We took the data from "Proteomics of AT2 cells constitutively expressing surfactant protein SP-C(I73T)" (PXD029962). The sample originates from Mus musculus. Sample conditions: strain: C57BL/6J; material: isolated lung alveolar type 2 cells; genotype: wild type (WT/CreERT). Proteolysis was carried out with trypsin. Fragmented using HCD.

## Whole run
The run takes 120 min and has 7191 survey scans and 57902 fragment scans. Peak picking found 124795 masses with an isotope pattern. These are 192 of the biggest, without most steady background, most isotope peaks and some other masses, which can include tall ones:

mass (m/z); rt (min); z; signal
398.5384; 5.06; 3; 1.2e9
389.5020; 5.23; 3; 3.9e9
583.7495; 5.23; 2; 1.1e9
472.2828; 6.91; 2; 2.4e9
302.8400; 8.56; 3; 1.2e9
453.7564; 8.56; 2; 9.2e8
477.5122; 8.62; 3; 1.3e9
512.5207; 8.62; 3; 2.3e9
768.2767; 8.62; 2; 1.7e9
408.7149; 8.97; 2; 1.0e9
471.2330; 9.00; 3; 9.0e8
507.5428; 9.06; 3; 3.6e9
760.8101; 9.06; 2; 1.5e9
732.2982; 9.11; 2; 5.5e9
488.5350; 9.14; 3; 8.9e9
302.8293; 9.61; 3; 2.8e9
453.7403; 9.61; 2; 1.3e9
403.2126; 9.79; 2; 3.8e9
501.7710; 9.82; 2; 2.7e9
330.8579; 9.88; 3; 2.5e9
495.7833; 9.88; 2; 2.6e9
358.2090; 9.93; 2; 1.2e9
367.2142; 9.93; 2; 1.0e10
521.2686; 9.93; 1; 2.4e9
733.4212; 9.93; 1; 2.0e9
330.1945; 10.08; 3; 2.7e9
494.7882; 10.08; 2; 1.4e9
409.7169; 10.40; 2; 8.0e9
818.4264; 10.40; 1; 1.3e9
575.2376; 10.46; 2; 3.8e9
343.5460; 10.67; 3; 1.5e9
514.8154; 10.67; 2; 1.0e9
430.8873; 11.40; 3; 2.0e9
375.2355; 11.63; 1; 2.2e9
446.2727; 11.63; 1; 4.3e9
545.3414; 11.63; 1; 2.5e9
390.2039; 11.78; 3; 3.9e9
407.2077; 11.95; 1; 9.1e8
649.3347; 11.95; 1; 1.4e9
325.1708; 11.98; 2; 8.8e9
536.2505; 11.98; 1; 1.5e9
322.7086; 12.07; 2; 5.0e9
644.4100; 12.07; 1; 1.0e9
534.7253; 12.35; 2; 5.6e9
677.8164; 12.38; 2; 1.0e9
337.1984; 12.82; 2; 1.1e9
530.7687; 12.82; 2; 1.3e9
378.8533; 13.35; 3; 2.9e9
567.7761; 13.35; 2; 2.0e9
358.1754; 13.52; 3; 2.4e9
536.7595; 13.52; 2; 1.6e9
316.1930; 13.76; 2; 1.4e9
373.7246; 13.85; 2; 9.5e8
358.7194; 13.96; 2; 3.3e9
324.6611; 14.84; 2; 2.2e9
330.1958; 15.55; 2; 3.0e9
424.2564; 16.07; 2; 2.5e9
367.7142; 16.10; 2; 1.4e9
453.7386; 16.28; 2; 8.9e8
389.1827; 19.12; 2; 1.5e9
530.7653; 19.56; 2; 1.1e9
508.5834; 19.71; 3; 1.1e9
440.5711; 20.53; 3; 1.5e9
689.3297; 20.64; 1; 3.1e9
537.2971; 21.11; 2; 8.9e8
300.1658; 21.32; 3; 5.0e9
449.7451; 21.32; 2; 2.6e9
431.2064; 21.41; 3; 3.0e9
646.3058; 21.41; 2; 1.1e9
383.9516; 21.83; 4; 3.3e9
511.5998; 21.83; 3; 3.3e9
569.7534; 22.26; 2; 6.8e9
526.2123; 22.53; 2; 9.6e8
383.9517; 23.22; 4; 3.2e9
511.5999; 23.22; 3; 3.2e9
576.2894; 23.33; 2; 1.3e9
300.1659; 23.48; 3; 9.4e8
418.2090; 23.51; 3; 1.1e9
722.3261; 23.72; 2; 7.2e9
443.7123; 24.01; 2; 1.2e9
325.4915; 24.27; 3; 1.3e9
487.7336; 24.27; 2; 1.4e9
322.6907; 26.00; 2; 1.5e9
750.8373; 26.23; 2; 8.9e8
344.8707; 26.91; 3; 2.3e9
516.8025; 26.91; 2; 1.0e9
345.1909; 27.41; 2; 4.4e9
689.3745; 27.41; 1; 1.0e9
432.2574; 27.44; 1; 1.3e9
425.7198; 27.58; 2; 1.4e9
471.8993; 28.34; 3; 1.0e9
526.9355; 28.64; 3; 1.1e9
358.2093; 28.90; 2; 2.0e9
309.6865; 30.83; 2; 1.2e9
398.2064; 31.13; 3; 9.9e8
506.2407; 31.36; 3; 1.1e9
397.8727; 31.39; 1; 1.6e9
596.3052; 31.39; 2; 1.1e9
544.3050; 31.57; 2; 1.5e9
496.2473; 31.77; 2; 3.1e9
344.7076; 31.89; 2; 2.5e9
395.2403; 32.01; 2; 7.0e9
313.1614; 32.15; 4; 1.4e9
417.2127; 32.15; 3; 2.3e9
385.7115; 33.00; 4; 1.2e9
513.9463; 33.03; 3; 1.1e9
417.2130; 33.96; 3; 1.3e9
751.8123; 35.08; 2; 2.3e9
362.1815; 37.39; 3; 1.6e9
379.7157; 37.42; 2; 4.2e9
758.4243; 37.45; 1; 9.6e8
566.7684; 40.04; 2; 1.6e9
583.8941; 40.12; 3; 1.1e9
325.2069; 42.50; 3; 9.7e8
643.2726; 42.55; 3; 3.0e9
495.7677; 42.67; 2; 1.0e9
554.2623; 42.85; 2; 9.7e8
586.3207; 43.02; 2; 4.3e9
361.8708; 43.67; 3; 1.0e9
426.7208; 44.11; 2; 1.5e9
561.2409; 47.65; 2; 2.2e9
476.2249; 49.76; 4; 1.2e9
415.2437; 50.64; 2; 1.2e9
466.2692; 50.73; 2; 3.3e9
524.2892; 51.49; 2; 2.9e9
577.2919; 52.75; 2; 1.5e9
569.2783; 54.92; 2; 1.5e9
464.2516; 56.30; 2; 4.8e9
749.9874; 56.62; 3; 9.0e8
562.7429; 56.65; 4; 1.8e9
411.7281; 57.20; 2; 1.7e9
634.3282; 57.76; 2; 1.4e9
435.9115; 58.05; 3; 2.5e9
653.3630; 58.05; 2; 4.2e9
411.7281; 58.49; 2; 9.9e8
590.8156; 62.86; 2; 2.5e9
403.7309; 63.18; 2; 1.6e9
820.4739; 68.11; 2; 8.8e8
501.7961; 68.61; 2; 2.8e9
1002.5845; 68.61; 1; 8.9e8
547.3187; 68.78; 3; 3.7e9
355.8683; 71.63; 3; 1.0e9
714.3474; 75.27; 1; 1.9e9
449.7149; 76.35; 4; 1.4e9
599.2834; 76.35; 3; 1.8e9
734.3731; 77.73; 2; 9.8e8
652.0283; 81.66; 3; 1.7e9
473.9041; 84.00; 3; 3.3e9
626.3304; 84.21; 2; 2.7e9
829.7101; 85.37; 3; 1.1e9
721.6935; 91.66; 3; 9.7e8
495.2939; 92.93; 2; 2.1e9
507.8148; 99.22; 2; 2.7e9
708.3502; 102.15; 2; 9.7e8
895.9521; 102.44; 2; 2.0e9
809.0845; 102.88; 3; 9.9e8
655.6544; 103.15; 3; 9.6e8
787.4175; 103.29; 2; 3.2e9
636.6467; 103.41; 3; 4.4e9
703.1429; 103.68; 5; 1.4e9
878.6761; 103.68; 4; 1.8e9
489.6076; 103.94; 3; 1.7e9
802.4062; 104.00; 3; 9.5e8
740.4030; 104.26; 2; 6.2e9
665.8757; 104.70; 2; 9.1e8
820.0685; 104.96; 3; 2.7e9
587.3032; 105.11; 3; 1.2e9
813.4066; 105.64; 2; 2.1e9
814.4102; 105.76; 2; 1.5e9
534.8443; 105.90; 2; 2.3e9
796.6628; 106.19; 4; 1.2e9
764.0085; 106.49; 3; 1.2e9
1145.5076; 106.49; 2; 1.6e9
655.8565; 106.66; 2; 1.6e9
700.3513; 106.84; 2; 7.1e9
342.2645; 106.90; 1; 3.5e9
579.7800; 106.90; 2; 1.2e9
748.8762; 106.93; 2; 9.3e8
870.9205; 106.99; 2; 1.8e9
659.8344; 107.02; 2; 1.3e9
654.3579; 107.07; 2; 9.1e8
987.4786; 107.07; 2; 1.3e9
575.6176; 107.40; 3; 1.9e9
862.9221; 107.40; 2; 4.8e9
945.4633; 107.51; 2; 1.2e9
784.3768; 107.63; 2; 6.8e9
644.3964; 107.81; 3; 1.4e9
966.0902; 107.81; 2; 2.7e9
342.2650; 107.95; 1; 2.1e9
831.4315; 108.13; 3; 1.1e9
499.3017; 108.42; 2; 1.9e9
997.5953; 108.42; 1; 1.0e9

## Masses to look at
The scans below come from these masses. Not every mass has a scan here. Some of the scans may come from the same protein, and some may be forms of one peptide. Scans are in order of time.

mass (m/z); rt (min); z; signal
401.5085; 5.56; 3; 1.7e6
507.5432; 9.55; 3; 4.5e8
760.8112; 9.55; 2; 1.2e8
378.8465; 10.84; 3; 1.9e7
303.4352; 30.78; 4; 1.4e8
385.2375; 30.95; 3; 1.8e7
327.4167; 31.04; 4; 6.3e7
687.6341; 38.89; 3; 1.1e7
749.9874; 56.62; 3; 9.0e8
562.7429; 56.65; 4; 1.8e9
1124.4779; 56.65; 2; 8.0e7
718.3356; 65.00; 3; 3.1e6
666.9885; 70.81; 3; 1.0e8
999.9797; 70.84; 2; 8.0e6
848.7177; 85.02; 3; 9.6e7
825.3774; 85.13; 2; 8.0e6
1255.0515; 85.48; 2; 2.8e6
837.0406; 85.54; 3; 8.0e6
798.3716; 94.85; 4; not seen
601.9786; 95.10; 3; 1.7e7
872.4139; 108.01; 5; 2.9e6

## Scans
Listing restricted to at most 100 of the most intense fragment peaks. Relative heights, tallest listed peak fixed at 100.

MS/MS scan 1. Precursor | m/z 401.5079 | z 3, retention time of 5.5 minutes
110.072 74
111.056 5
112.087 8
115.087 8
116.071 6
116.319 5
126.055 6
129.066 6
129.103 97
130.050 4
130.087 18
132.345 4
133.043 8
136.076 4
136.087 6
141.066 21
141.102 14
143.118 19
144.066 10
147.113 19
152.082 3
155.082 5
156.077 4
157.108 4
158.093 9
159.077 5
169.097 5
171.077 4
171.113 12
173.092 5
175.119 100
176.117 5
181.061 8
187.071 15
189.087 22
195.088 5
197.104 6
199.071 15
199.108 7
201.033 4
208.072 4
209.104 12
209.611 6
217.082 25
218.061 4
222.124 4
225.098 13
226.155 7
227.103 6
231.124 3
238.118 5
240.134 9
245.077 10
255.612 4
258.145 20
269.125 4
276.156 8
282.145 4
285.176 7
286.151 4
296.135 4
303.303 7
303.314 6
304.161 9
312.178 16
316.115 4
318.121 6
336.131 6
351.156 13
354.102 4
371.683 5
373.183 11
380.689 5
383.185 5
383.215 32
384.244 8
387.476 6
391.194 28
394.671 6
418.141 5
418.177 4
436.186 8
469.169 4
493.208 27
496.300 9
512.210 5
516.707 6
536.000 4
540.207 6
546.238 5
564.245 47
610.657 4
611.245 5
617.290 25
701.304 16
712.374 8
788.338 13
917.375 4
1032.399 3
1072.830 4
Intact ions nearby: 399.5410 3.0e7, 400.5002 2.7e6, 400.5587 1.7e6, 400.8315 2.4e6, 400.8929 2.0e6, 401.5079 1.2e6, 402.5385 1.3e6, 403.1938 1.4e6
Peak identities:
147.11 y1 +K
276.16 y2 +E
436.19 y3 +C(cam)
493.21 y4 +G
564.25 y5 +A
701.30 y6 +H
351.16 y6++
788.34 y7 +S
394.67 y7++
917.38 y8 +E
1032.40 y9 +D
516.71 y9++
171.11 b2 +VA
129.10 y1-H2O
130.09 y1-NH3
418.18 y3-H2O
546.24 y5-H2O
143.12 a2
258.15 a3
296.14 SHA internal
316.12 ADE internal
418.14 AGC(cam)E internal
469.17 DESH internal
110.07 imm H
133.04 imm C(cam)
First choice: VADESHAGC(cam)EK
Probability correct: 99%
Not ruled out: none found

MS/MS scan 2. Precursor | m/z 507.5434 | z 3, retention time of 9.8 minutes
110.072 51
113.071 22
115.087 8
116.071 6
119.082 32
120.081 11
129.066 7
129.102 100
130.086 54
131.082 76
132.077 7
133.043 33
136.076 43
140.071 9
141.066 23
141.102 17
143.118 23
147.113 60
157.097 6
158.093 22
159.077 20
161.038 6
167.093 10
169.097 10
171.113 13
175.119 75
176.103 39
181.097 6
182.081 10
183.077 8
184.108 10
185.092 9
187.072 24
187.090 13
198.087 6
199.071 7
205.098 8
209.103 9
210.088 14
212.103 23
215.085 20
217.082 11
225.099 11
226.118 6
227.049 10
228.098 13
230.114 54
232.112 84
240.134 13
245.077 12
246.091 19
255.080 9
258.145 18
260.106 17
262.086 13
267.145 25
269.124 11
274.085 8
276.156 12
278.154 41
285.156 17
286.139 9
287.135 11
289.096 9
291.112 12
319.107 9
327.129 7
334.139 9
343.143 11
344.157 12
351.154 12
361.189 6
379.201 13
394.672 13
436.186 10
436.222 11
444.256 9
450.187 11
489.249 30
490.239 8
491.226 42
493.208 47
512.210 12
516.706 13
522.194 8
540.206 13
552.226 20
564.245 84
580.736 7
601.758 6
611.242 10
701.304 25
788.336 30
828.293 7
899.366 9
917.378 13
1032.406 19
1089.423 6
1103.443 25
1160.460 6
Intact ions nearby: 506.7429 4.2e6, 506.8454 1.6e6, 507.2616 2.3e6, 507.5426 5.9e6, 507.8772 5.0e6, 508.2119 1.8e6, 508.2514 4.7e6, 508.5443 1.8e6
Compared with scan 1, the neutral mass is about 318.11 Da heavier. Recurring here: that scan's y5, y6, y6++, y7, y7++, y8, y9 and y9++.
Peak identities:
147.11 y1 +K
276.16 y2 +E
436.19 y3 +C(cam)
493.21 y4 +G
564.25 y5 +A
701.30 y6 +H
351.15 y6++
788.34 y7 +S
394.67 y7++
917.38 y8 +E
1032.41 y9 +D
516.71 y9++
1103.44 y10 +A
552.23 y10++
601.76 y11++ +V
159.08 b1 +(cam)-T
319.11 b2 +C(cam)
129.10 y1-H2O
130.09 y1-NH3
258.15 y2-H2O
899.37 y8-H2O
450.19 y8-H2O++
131.08 a1
291.11 a2
286.14 VAD internal
289.10 AGC(cam) internal
110.07 imm H
133.04 imm C(cam)
First choice: (cam)-TC(cam)VADESHAGC(cam)EK
Probability correct: 85%
Not ruled out: none found

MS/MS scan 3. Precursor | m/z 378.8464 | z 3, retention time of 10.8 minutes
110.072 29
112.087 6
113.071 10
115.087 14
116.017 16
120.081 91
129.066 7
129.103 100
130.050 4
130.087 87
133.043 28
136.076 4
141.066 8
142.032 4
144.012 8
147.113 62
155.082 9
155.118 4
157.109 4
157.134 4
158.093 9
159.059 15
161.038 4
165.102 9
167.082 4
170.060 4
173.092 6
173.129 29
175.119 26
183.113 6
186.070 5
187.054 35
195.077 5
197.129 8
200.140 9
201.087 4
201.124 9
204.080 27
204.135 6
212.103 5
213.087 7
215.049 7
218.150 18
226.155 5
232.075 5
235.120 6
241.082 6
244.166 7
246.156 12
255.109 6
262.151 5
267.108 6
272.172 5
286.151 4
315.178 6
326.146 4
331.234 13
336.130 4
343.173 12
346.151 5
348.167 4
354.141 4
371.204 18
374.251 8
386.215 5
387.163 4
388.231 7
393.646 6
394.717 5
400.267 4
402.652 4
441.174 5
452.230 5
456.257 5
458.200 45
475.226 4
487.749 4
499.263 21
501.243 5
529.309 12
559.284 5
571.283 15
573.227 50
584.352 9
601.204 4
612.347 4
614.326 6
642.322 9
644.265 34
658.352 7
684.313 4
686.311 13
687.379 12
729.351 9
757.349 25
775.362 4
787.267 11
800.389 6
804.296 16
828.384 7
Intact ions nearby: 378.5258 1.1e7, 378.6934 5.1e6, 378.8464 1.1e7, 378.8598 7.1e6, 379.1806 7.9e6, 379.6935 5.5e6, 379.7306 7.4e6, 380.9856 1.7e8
Peak identities:
147.11 y1 +K
218.15 y2 +A
331.23 y3 +L
394.72 y7++
452.23 y8++ +D
487.75 y9++ +A
232.08 b2 +C(cam)A
804.30 b7
402.65 b7++
129.10 y1-H2O
130.09 y1-NH3
200.14 y2-H2O
201.12 y2-NH3
601.20 b5-NH3
336.13 b6-H2O++
787.27 b7-NH3
393.65 b7-H2O++
133.04 a1
204.08 a2
343.17 DRA internal
387.16 DDR internal
456.26 RADL internal
458.20 ADDR internal
112.09 imm R-NH3
First choice: C(cam)ADDRADLAK
Probability correct: 99%
Not ruled out: none found

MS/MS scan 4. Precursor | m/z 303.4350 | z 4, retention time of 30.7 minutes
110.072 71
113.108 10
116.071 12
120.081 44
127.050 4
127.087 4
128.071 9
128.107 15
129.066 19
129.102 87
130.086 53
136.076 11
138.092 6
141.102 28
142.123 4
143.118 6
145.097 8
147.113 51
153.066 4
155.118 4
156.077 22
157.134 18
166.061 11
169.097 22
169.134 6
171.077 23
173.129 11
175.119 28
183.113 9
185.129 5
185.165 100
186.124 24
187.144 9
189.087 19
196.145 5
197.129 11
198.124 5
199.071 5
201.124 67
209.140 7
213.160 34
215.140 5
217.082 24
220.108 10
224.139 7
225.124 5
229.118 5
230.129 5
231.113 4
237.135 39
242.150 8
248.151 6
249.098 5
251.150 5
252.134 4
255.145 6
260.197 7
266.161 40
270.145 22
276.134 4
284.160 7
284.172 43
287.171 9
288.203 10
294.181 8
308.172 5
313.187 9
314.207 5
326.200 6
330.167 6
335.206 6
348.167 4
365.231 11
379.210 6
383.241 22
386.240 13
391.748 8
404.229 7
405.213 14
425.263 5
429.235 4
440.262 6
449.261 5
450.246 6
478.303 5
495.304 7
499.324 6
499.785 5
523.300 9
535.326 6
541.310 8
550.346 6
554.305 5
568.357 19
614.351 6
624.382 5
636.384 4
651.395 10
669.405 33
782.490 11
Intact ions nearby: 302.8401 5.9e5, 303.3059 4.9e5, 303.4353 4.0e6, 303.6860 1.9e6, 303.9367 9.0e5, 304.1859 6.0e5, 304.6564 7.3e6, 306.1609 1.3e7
Peak identities: -
First choice: unassigned

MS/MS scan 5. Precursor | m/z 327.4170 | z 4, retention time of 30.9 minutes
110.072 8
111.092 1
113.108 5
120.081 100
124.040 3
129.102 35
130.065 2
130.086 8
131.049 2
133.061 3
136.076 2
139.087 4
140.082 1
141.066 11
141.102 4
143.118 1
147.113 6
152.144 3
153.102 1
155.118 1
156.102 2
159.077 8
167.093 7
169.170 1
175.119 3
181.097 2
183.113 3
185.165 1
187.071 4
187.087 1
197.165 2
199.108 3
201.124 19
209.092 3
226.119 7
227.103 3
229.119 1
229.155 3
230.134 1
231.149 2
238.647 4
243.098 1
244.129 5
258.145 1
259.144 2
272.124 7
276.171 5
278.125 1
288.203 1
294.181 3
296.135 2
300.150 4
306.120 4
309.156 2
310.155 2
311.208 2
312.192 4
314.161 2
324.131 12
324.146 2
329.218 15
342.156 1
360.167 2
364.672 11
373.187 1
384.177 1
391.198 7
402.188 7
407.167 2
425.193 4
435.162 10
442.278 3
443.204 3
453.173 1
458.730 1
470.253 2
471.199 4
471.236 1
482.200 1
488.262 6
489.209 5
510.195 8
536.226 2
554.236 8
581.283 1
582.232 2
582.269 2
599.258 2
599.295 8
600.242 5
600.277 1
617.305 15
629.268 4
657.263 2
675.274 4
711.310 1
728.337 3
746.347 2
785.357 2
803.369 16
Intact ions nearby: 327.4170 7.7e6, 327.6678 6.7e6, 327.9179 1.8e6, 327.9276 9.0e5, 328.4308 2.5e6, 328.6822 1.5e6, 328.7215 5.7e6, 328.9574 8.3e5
Peak identities:
147.11 y1 +K
294.18 y2 +F
488.26 y3 +H(cam)
617.31 y4 +E
309.16 y4++
746.35 y5 +E
803.37 y6 +G
402.19 y6++
458.73 y7++ +L
276.17 b2 +FK
391.20 b3 +D
129.10 y1-H2O
130.09 y1-NH3
470.25 y3-H2O
471.24 y3-NH3
599.30 y4-H2O
600.28 y4-NH3
300.15 y4-H2O++
728.34 y5-H2O
364.67 y5-H2O++
785.36 y6-H2O
259.14 b2-NH3
373.19 b3-H2O
244.13 b4-NH3++
159.08 GE-CO internal
187.07 GE internal
201.12 DL-CO internal
229.12 DL internal
296.14 EH(cam)-CO internal
306.12 EH(cam)-H2O internal
314.16 H(cam)F-CO internal
324.13 EH(cam) internal
342.16 H(cam)F internal
435.16 EEH(cam)-H2O internal
453.17 EEH(cam) internal
471.20 EH(cam)F internal
510.20 GEEH(cam) internal
600.24 EEH(cam)F internal
110.07 imm H
120.08 imm F
First choice: FKDLGEEH(cam)FK
Probability correct: 75%
Not ruled out: none found

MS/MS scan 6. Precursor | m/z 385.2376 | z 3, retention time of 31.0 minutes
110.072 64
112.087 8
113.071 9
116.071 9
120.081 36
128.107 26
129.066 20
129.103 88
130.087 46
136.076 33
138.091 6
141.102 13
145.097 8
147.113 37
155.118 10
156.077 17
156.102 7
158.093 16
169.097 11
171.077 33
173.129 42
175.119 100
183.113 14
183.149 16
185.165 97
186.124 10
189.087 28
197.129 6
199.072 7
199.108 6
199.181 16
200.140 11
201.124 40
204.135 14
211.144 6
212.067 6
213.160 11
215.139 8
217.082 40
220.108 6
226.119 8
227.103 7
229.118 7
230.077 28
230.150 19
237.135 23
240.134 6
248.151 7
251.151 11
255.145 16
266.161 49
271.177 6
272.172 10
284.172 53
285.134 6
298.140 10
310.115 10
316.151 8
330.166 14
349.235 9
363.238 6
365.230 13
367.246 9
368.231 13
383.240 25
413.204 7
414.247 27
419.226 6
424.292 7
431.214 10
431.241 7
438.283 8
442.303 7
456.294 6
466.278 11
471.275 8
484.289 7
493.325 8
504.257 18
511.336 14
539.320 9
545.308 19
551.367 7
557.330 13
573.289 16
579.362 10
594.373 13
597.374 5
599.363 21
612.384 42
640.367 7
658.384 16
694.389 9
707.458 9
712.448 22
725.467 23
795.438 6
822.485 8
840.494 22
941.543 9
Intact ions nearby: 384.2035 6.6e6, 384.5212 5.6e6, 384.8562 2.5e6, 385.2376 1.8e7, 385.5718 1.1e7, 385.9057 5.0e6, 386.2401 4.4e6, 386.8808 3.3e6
Peak identities:
147.11 y1 +K
284.17 y2 +H
383.24 y3 +V
511.34 y4 +K
612.38 y5 +T
725.47 y6 +L
363.24 y6++
840.49 y7 +D
941.54 y8 +T
471.28 y8++
213.16 b2 +LV
129.10 y1-H2O
130.09 y1-NH3
266.16 y2-H2O
365.23 y3-H2O
493.33 y4-H2O
594.37 y5-H2O
707.46 y6-H2O
822.49 y7-H2O
185.17 a2
298.14 VTD-H2O internal
316.15 VTD internal
330.17 TDL internal
431.21 TDLT internal
442.30 LTKV internal
466.28 TKVH internal
110.07 imm H
First choice: LVTDLTKVHK
Probability correct: 99%
Not ruled out: none found

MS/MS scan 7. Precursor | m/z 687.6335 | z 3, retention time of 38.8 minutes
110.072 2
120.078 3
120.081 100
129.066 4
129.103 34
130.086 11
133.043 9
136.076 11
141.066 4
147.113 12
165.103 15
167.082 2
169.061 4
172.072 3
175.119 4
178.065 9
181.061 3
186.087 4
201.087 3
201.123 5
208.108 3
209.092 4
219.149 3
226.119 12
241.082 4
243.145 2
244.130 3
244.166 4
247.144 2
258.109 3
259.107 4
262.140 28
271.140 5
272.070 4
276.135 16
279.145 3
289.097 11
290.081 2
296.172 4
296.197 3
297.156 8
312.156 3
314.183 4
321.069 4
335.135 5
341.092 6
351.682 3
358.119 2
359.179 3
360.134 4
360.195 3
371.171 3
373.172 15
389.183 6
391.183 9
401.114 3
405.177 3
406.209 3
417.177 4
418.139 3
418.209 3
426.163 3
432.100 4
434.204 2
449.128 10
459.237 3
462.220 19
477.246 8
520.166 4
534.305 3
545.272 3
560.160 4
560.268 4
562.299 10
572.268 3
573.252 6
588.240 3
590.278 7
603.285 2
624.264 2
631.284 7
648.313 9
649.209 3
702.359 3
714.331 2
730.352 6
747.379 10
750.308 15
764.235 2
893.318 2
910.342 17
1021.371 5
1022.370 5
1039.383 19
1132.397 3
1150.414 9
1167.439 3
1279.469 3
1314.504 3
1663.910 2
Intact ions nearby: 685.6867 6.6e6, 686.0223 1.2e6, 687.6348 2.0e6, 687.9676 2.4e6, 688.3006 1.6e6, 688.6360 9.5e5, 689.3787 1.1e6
Peak identities:
147.11 y1 +K
262.14 y2 +D
391.18 y3 +E
462.22 y4 +A
590.28 y5 +Q
750.31 y6 +C(cam)
910.34 y7 +C(cam)
1039.38 y8 +E
1167.44 y9 +Q
1314.50 y10 +F
186.09 b2 +AN
314.18 b3 +K
477.25 b4 +Y
648.31 b6 +NG
747.38 b7 +V
129.10 y1-H2O
130.09 y1-NH3
244.13 y2-H2O
373.17 y3-H2O
572.27 y5-H2O
573.25 y5-NH3
893.32 y7-NH3
1021.37 y8-H2O
1150.41 y9-NH3
169.06 b2-NH3
296.17 b3-H2O
297.16 b3-NH3
459.24 b4-H2O
631.28 b6-NH3
730.35 b7-NH3
172.07 NG internal
201.09 AE internal
219.15 VF-CO internal
243.15 NK internal
247.14 VF internal
258.11 QE internal
271.14 NGV internal
272.07 EC(cam)-H2O internal
276.14 FQ internal
289.10 C(cam)Q internal
290.08 EC(cam) internal
321.07 C(cam)C(cam) internal
335.14 YNG internal
360.13 C(cam)QA internal
405.18 FQE internal
406.21 NKY internal
418.14 QEC(cam) internal
418.21 NGVF internal
434.20 YNGV internal
449.13 C(cam)C(cam)Q internal
520.17 C(cam)C(cam)QA internal
120.08 imm F
133.04 imm C(cam)
136.08 imm Y
1022.37 y8-H2O iso1
First choice: ANKYNGVFQEC(cam)C(cam)QAEDK
Probability correct: 99%
Not ruled out: none found

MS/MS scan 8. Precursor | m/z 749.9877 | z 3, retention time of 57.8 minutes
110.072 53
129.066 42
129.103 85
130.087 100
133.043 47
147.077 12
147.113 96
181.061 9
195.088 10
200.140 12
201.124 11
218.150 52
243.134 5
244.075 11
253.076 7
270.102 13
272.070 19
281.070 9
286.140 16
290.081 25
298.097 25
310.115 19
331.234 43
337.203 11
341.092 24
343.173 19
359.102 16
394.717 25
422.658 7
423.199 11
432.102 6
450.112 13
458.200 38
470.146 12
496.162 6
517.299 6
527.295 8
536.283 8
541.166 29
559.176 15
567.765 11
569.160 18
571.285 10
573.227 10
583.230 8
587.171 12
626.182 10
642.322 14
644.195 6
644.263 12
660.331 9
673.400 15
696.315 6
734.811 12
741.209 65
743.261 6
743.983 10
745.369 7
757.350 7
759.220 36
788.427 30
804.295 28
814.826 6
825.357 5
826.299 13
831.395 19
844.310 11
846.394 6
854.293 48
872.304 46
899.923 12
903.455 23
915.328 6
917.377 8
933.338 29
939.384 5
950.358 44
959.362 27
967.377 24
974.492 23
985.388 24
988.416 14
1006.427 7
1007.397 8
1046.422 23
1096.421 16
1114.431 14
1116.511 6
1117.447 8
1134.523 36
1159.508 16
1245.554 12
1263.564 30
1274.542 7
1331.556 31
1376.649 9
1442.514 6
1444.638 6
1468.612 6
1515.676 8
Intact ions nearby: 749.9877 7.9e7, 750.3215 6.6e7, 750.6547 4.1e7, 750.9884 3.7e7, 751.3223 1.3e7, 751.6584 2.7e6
Compared with scan 3, this peptide measures about 1113.42 Da heavier. Recurring here: that scan's y1, y2, y3 and y7++. Shifted by that mass, divided by the ion's charge: scan 3's b7++ to 959.36 (b16++ here).
Peak identities:
147.11 y1 +K
218.15 y2 +A
331.23 y3 +L
517.30 y5 +AD
673.40 y6 +R
337.20 y6++
788.43 y7 +D
394.72 y7++
903.46 y8 +D
974.49 y9 +A
1134.52 y10 +C(cam)
567.77 y10++
1263.56 y11 +E
1376.65 y12 +L
745.37 y13++ +L
831.40 y15++ +GD
899.92 y16++ +H
290.08 b2 +EC(cam)
450.11 b3 +C(cam)
587.17 b4 +H
644.20 b5 +G
759.22 b6 +D
872.30 b7 +L
985.39 b8 +L
1114.43 b9 +E
959.36 b16++
129.10 y1-H2O
130.09 y1-NH3
200.14 y2-H2O
201.12 y2-NH3
1116.51 y10-H2O
1245.55 y11-H2O
272.07 b2-H2O
432.10 b3-H2O
569.16 b4-H2O
626.18 b5-H2O
741.21 b6-H2O
854.29 b7-H2O
967.38 b8-H2O
1096.42 b9-H2O
1442.51 b12-H2O
950.36 b16-H2O++
1007.40 b17-NH3++
559.18 a4
844.31 a7
743.98 parent-H2O+++
195.09 HG internal
243.13 LE internal
270.10 C(cam)H-CO internal
286.14 GDL internal
298.10 C(cam)H internal
310.12 HGD internal
343.17 DRA internal
423.20 HGDL internal
458.20 ADDR internal
470.15 C(cam)HGD internal
110.07 imm H
133.04 imm C(cam)
First choice: EC(cam)C(cam)HGDLLEC(cam)ADDRADLAK
Probability correct: 99%
Not ruled out: none found

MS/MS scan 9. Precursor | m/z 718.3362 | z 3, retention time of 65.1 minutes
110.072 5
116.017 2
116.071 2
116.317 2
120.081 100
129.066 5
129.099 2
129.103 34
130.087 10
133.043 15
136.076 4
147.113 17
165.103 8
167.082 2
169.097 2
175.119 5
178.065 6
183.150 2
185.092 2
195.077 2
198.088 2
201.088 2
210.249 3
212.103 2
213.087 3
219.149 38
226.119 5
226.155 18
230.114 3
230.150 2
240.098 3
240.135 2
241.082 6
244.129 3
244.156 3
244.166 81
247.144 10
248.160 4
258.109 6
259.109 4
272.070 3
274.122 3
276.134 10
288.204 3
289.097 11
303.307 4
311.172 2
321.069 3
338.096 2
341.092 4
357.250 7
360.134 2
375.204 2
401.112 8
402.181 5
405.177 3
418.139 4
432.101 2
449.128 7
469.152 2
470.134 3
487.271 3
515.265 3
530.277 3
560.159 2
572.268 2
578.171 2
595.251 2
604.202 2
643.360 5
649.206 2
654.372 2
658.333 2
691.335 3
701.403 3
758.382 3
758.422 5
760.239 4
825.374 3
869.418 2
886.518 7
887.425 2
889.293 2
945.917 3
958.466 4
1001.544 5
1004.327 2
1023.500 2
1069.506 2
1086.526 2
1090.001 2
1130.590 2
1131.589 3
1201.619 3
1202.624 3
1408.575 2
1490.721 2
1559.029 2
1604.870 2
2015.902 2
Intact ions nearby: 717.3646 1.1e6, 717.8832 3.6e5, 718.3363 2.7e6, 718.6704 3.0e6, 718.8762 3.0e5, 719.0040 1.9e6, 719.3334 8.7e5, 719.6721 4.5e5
Peak identities:
147.11 y1 +K
244.17 y2 +P
357.25 y3 +L
701.40 y6 +AC(cam)L
758.42 y7 +G
886.52 y8 +K
1001.54 y9 +D
1130.59 y10 +E
1201.62 y11 +A
825.37 y14++ +C(cam)C(cam)Q
247.14 b2 +VF
375.20 b3 +Q
129.10 y1-H2O
130.09 y1-NH3
226.16 y2-H2O
219.15 a2
129.07 GA internal
201.09 AE internal
230.11 QE-CO internal
240.10 QE-H2O internal
244.13 DK internal
258.11 QE internal
274.12 C(cam)L internal
276.13 FQ internal
289.10 C(cam)Q internal
321.07 C(cam)C(cam) internal
360.13 C(cam)QA internal
402.18 GAC(cam)L internal
405.18 FQE internal
418.14 QEC(cam) internal
449.13 C(cam)C(cam)Q internal
578.17 QEC(cam)C(cam) internal
120.08 imm F
133.04 imm C(cam)
1131.59 y10 iso1
1202.62 y11 iso1
First choice: VFQEC(cam)C(cam)QAEDKGAC(cam)LLPK
Probability correct: 99%
Not ruled out: none found

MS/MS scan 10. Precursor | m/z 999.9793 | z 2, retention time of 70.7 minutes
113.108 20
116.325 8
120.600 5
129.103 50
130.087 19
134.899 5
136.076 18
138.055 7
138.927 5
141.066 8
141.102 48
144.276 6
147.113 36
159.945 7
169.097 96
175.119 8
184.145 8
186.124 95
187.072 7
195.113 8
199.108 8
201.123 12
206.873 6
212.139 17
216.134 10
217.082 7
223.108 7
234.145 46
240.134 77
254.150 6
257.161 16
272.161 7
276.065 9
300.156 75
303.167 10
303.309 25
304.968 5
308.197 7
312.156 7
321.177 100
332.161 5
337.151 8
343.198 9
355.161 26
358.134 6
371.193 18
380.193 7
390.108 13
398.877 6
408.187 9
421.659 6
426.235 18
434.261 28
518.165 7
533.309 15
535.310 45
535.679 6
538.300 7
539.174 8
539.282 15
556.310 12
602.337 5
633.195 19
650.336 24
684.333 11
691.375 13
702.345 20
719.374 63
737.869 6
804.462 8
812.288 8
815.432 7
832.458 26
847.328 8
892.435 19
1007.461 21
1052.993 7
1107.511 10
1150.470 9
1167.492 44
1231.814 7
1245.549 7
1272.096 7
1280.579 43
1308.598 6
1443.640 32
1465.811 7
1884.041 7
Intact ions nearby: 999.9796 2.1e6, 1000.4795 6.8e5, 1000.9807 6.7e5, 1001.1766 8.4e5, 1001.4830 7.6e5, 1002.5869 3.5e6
Peak identities:
147.11 y1 +K
234.15 y2 +S
321.18 y3 +S
434.26 y4 +I
535.31 y5 +T
650.34 y6 +D
892.44 y8 +NQ
1007.46 y9 +D
1167.49 y10 +C(cam)
1280.58 y11 +I
1443.64 y12 +Y
187.07 b2 +AD
300.16 b3 +L
371.19 b4 +A
556.31 b5 +K(cam)
719.37 b6 +Y
832.46 b7 +I
1107.51 b9 +C(cam)D
129.10 y1-H2O
130.09 y1-NH3
216.13 y2-H2O
303.17 y3-H2O
1150.47 y10-NH3
538.30 b5-H2O
539.28 b5-NH3
702.35 b6-NH3
815.43 b7-NH3
272.16 a3
343.20 a4
691.38 a6
804.46 a7
201.12 IS internal
217.08 DT internal
257.16 AK(cam) internal
276.07 C(cam)D internal
358.13 DNQ internal
390.11 C(cam)DN internal
518.17 C(cam)DNQ internal
533.31 LAK(cam)Y internal
136.08 imm Y
First choice: ADLAK(cam)YIC(cam)DNQDTISSK
Probability correct: 90%
Not ruled out: none found

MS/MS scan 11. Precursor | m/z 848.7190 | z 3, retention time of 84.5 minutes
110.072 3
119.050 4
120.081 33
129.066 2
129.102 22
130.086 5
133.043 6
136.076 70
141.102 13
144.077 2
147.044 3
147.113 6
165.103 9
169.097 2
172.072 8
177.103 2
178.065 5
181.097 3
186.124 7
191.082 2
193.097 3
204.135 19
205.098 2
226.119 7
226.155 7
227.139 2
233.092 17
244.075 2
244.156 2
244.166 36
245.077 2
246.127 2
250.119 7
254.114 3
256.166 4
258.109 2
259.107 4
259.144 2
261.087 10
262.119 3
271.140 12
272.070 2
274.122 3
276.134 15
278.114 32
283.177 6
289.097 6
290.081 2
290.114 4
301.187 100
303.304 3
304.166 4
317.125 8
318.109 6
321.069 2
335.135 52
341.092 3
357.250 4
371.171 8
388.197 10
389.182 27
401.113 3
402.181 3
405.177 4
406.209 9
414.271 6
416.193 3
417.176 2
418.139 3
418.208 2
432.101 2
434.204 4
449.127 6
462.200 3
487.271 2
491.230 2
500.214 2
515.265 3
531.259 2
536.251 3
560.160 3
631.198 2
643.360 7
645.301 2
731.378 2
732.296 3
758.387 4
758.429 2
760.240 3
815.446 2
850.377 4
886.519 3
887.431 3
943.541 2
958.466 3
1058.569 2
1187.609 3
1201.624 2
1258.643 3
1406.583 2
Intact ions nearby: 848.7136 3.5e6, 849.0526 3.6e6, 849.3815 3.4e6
Against scan 9, this peptide measures about 391.15 Da heavier. Recurring here: that scan's y1, y2, y3 and y7.
Peak identities:
147.11 y1 +K
244.17 y2 +P
357.25 y3 +L
758.43 y7
943.54 y8 +K(cam)
1058.57 y9 +D
1187.61 y10 +E
1258.64 y11 +A
278.11 b2 +YN
335.14 b3 +G
434.20 b4 +V
129.10 y1-H2O
130.09 y1-NH3
226.16 y2-H2O
227.14 y2-NH3
261.09 b2-NH3
317.13 b3-H2O
318.11 b3-NH3
416.19 b4-H2O
417.18 b4-NH3
250.12 a2
406.21 a4
271.14 NGV internal
289.10 GAC(cam) internal
304.17 GVF internal
402.18 GAC(cam)L internal
405.18 FQE internal
418.14 QEC(cam) internal
418.21 NGVF internal
449.13 C(cam)C(cam)Q internal
120.08 imm F
133.04 imm C(cam)
136.08 imm Y
First choice: YNGVFQEC(cam)C(cam)QAEDK(cam)GAC(cam)LLPK
Probability correct: 65%
Not ruled out: YNGVFQEC(cam)C(cam)QAEDKGAC(cam)LLPK(cam), 5%
Localization is not certain.

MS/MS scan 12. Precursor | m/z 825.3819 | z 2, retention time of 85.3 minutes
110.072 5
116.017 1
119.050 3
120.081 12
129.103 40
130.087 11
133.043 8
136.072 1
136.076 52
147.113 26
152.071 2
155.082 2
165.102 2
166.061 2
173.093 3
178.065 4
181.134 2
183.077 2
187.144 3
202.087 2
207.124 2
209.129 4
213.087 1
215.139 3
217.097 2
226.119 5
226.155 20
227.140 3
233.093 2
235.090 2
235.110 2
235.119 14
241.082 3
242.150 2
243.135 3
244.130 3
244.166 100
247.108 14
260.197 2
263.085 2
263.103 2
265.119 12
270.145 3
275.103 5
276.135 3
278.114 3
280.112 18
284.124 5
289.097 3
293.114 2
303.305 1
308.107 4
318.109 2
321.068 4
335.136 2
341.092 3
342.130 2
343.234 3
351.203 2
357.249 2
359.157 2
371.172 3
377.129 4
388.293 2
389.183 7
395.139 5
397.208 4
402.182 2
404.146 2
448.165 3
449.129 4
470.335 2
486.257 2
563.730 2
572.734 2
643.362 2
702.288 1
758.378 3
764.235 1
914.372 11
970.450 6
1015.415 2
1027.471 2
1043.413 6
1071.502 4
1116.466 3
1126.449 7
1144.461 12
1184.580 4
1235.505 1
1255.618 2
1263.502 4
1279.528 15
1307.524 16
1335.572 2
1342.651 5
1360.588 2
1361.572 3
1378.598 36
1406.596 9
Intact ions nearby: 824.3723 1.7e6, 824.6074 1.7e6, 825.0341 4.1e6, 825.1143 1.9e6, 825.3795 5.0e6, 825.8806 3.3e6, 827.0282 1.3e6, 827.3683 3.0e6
Compared with scan 9, the neutral mass is about 503.24 Da lighter. The peaks in common include scan 9's y1, y2 and y3.
Peak identities:
147.11 y1 +K
244.17 y2 +P
357.25 y3 +L
470.34 y4 +L
321.07 b2 +C(cam)C(cam)
449.13 b3 +Q
764.24 b6 +AED
1406.60 b12
129.10 y1-H2O
130.09 y1-NH3
226.16 y2-H2O
227.14 y2-NH3
133.04 a1
1378.60 a12
289.10 GAC(cam) internal
402.18 GAC(cam)L internal
First choice: C(cam)C(cam)QAEDKGAC(cam)LLPK
Probability correct: 99%
Not ruled out: none found

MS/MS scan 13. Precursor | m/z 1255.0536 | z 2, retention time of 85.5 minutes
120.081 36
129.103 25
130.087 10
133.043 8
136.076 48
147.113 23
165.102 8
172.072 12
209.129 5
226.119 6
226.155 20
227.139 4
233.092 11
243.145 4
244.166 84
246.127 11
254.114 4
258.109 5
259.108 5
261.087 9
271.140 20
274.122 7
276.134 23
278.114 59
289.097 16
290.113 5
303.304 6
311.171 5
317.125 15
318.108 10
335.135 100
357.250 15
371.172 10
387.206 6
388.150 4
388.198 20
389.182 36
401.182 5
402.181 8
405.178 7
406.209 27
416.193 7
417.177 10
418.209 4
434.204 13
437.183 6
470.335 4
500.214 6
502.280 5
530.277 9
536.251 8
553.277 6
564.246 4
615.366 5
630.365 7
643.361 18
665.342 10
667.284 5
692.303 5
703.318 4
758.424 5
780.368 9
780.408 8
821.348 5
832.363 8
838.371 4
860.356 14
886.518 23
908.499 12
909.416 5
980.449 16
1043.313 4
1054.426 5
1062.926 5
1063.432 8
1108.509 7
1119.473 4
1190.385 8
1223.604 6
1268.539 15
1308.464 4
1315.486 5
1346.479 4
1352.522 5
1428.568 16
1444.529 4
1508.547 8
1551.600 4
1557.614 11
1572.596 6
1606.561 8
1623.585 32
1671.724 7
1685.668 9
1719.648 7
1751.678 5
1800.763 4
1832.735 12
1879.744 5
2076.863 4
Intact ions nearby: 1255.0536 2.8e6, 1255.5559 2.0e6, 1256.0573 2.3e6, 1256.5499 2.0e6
Compared with scan 9, the neutral mass is about 356.11 Da heavier. Recurring here: that scan's y1, y2, y3, y7 and y8.
Peak identities:
147.11 y1 +K
244.17 y2 +P
357.25 y3 +L
470.34 y4 +L
630.37 y5 +C(cam)
758.42 y7 +GA
886.52 y8 +K
1223.60 y11 +AE(na)D
1671.72 y14 +C(cam)C(cam)Q
1800.76 y15 +E
278.11 b2 +YN
335.14 b3 +G
434.20 b4 +V
838.37 b7 +FQE
1508.55 b12
1623.59 b13 +D
1751.68 b14 +K
1879.74 b16 +GA
129.10 y1-H2O
130.09 y1-NH3
226.16 y2-H2O
227.14 y2-NH3
261.09 b2-NH3
317.13 b3-H2O
318.11 b3-NH3
416.19 b4-H2O
417.18 b4-NH3
564.25 b5-NH3
692.30 b6-NH3
821.35 b7-NH3
1606.56 b13-NH3
406.21 a4
172.07 NG internal
246.13 C(cam)L-CO internal
258.11 QE internal
271.14 NGV internal
274.12 C(cam)L internal
276.13 FQ internal
289.10 C(cam)Q internal
387.21 C(cam)LL internal
402.18 GAC(cam)L internal
405.18 FQE internal
418.21 NGVF internal
120.08 imm F
133.04 imm C(cam)
136.08 imm Y
First choice: YNGVFQEC(cam)C(cam)QAEDKGAC(cam)LLPK plus a sodium ion in place of a proton (+21.982 Da), site not determined
Probability correct: 90%
Not ruled out: none found

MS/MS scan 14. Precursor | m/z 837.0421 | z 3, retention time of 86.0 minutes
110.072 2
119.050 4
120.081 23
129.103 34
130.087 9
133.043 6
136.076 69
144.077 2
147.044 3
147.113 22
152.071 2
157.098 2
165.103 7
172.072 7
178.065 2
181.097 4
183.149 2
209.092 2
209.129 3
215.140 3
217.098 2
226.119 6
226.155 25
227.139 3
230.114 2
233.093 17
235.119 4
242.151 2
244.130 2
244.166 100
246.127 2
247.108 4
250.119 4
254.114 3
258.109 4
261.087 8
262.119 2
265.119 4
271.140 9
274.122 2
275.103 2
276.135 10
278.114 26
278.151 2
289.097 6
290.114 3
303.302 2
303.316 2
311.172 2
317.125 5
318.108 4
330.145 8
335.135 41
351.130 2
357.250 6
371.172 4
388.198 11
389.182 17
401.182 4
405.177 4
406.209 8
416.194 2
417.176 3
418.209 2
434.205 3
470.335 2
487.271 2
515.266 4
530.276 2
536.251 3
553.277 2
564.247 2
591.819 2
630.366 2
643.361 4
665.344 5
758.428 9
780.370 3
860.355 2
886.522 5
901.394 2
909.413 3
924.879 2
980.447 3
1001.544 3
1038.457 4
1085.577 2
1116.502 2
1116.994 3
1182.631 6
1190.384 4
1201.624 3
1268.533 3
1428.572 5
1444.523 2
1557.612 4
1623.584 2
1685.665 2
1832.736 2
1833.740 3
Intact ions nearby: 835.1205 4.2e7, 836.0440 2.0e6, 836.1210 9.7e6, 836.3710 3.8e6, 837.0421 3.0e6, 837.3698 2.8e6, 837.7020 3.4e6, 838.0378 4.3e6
The same neutral mass as scan 13, at another charge and at about the same time. A modification may sit on another residue here, which would move the fragments between the two sites. The peaks in common include scan 13's b13, y1, y2, y3, y4, y5, y7 and y8.
Peak identities:
147.11 y1 +K
244.17 y2 +P
357.25 y3 +L
470.34 y4 +L
630.37 y5 +C(cam)
758.43 y7 +GA
886.52 y8 +K
1001.54 y9 +D
1201.62 y11 +AE
665.34 y12++ +Q
1038.46 y17++
1116.50 y19++ +GV
278.11 b2 +YN
335.14 b3 +G
434.21 b4 +V
860.36 b7 +FQE(na)
1623.58 b13
129.10 y1-H2O
130.09 y1-NH3
226.16 y2-H2O
227.14 y2-NH3
261.09 b2-NH3
317.13 b3-H2O
318.11 b3-NH3
416.19 b4-H2O
417.18 b4-NH3
564.25 b5-NH3
250.12 a2
406.21 a4
144.08 NG-CO internal
157.10 GV internal
172.07 NG internal
244.13 DK internal
246.13 C(cam)L-CO internal
271.14 NGV internal
274.12 C(cam)L internal
276.14 FQ internal
289.10 C(cam)Q internal
418.21 NGVF internal
120.08 imm F
133.04 imm C(cam)
136.08 imm Y
1116.99 y19++ iso1
First choice: YNGVFQEC(cam)C(cam)QAEDKGAC(cam)LLPK and a sodium ion in place of a proton (+21.982 Da), position not fixed by the fragments
Probability correct: 90%
Not ruled out: none found

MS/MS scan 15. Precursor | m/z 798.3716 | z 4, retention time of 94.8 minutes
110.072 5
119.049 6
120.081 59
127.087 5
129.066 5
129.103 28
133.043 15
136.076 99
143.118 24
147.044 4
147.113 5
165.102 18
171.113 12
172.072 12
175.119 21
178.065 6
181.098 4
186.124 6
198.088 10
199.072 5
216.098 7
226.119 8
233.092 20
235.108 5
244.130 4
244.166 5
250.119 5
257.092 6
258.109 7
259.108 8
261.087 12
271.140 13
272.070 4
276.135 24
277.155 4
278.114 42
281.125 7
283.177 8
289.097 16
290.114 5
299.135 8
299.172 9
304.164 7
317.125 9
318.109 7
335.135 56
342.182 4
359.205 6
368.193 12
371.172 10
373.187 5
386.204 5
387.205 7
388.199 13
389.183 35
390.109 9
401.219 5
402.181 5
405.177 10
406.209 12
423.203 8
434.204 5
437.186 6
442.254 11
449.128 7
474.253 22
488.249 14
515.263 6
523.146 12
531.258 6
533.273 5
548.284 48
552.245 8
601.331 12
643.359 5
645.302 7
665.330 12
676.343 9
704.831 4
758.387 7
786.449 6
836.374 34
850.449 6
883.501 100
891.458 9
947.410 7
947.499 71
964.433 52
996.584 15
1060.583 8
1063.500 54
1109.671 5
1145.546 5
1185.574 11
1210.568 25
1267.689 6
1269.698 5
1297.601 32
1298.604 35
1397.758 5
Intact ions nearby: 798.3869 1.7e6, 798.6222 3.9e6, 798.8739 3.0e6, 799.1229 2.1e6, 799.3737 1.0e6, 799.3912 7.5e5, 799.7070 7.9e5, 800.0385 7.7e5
Peak identities:
175.12 y1 +R
423.20 y3 +TM(ox)
552.25 y4 +E
665.33 y5 +I
850.45 y6 +K(cam)
947.50 y7 +P
474.25 y7++
1060.58 y8 +L
278.11 b2 +YN
335.14 b3 +G
434.20 b4 +V
359.21 y3-CH4SO
488.25 y4-CH4SO
601.33 y5-CH4SO
786.45 y6-CH4SO
883.50 y7-CH4SO
442.25 y7-CH4SO++
996.58 y8-CH4SO
1109.67 y9-CH4SO
1269.70 y10-CH4SO
1397.76 y12-CH4SO
261.09 b2-NH3
317.13 b3-H2O
318.11 b3-NH3
250.12 a2
406.21 a4
271.14 NGV internal
289.10 GAC(cam) internal
304.16 GVF internal
387.21 C(cam)LL internal
402.18 GAC(cam)L internal
405.18 FQE internal
449.13 C(cam)C(cam)Q internal
120.08 imm F
133.04 imm C(cam)
136.08 imm Y
First choice: YNGVFQEC(cam)C(cam)QAEDKGAC(cam)LLPK(cam)IETM(ox)R
Probability correct: 40%
Not ruled out: none found

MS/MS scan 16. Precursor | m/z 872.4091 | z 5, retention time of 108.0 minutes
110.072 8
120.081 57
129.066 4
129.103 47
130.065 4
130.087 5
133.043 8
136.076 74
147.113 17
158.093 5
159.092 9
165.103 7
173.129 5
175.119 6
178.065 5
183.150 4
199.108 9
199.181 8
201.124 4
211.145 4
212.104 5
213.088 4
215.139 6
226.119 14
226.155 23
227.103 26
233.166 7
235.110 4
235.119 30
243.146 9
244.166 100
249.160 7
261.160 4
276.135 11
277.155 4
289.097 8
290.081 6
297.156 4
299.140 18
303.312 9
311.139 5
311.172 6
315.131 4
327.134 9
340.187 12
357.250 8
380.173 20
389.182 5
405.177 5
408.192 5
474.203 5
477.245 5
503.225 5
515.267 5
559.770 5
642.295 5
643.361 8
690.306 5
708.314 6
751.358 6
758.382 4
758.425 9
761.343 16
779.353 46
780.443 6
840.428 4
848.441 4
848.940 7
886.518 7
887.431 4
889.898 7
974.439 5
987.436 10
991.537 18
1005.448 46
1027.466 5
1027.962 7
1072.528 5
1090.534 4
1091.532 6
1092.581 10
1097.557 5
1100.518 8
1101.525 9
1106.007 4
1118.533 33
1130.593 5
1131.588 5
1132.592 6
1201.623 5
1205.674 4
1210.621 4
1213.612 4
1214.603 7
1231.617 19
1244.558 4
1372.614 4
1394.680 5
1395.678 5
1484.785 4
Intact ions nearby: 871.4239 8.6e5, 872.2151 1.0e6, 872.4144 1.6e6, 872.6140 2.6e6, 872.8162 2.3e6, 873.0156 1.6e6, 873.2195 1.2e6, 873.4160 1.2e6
Against scan 9, the neutral mass is about 2205.02 Da heavier. The peaks in common include scan 9's y1, y2, y3, y7, y8, y10 and y11.
Peak identities:
147.11 y1 +K
244.17 y2 +P
357.25 y3 +L
758.43 y7
886.52 y8 +K
1130.59 y10 +ED
1201.62 y11 +A
889.90 y15++
1027.47 y17++ +FQ
1244.56 y21++
235.12 b2 +HP
708.31 b5 +YFY
779.35 b6 +A
1005.45 b8 +PE
503.23 b8++
1118.53 b9 +L
559.77 b9++
1231.62 b10 +L
1394.68 b11 +Y
129.10 y1-H2O
130.09 y1-NH3
226.16 y2-H2O
380.17 b3-H2O
690.31 b5-H2O
761.34 b6-H2O
987.44 b8-H2O
1100.52 b9-H2O
1213.61 b10-H2O
751.36 a6
1090.53 a9
129.07 GA internal
183.15 LP-CO internal
199.11 PE-CO internal
211.15 LP internal
227.10 PE internal
235.11 YA internal
243.15 NK internal
249.16 LY-CO internal
276.14 FQ internal
277.16 LY internal
289.10 C(cam)Q internal
290.08 EC(cam) internal
299.14 YY-CO internal
311.14 YF internal
327.13 YY internal
340.19 PEL internal
405.18 FQE internal
408.19 PYF internal
474.20 YFY internal
477.25 YANK internal
642.30 PYFYA internal
110.07 imm H
120.08 imm F
133.04 imm C(cam)
136.08 imm Y
1027.96 y17++ iso1
1101.53 b9-H2O iso1
1131.59 y10 iso1
1132.59 y10 iso2
1395.68 b11 iso1
First choice: HPYFYAPELLYYANKYN(deam)GVFQEC(cam)C(cam)QAEDKGAC(cam)LLPK
Probability correct: 70%
Not ruled out: HPYFYAPELLYYANKYNGVFQ(deam)EC(cam)C(cam)QAEDKGAC(cam)LLPK, 10%
Localization is not certain.

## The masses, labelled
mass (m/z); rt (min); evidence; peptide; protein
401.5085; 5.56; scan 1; VADESHAGC(cam)EK; ALB of Bos taurus, a contaminant
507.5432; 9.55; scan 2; (cam)-TC(cam)VADESHAGC(cam)EK; ALB of Bos taurus, a contaminant
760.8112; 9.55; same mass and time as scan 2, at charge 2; (cam)-TC(cam)VADESHAGC(cam)EK; ALB of Bos taurus, a contaminant
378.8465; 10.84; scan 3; C(cam)ADDRADLAK; ALB of Bos taurus, a contaminant
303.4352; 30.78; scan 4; unknown; -
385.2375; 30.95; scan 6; LVTDLTKVHK; ALB of Bos taurus, a contaminant
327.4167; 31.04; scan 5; FKDLGEEH(cam)FK (uncertain); ALB of Bos taurus, a contaminant, if the peptide is right
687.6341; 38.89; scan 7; ANKYNGVFQEC(cam)C(cam)QAEDK; ALB of Bos taurus, a contaminant
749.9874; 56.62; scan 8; EC(cam)C(cam)HGDLLEC(cam)ADDRADLAK; ALB of Bos taurus, a contaminant
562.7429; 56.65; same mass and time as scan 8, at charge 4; EC(cam)C(cam)HGDLLEC(cam)ADDRADLAK; ALB of Bos taurus, a contaminant
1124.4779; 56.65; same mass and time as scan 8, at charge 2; EC(cam)C(cam)HGDLLEC(cam)ADDRADLAK; ALB of Bos taurus, a contaminant
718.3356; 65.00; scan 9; VFQEC(cam)C(cam)QAEDKGAC(cam)LLPK; ALB of Bos taurus, a contaminant
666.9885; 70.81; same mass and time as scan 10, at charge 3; ADLAK(cam)YIC(cam)DNQDTISSK; ALB of Bos taurus, a contaminant
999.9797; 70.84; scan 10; ADLAK(cam)YIC(cam)DNQDTISSK; ALB of Bos taurus, a contaminant
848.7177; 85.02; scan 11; YNGVFQEC(cam)C(cam)QAEDK(cam)GAC(cam)LLPK (uncertain); ALB of Bos taurus, a contaminant, if the peptide is right
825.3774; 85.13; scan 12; C(cam)C(cam)QAEDKGAC(cam)LLPK; ALB of Bos taurus, a contaminant
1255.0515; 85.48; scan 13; YNGVFQEC(cam)C(cam)QAEDKGAC(cam)LLPK plus a sodium ion in place of a proton (+21.982 Da), site not determined; ALB of Bos taurus, a contaminant
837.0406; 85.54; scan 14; YNGVFQEC(cam)C(cam)QAEDKGAC(cam)LLPK with a sodium ion in place of a proton (+21.982 Da); the site is not settled; ALB of Bos taurus, a contaminant
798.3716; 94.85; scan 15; YNGVFQEC(cam)C(cam)QAEDKGAC(cam)LLPK(cam)IETM(ox)R (only a guess); ALB of Bos taurus, a contaminant, if the peptide is right
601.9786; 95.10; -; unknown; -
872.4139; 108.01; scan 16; HPYFYAPELLYYANKYN(deam)GVFQEC(cam)C(cam)QAEDKGAC(cam)LLPK (site uncertain); ALB of Bos taurus, a contaminant

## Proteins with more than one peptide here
- Scans 1, 2, 3, 6, 7, 8, 9, 10, 12, 13, 14 and 16: 11 peptides of Albumin (ALB, P02769, Bos taurus), a common contaminant. These scans cover residues 76-88, 169-204 and 257-297 of its 607 residues. Scans 5, 11 and 15 may belong here too.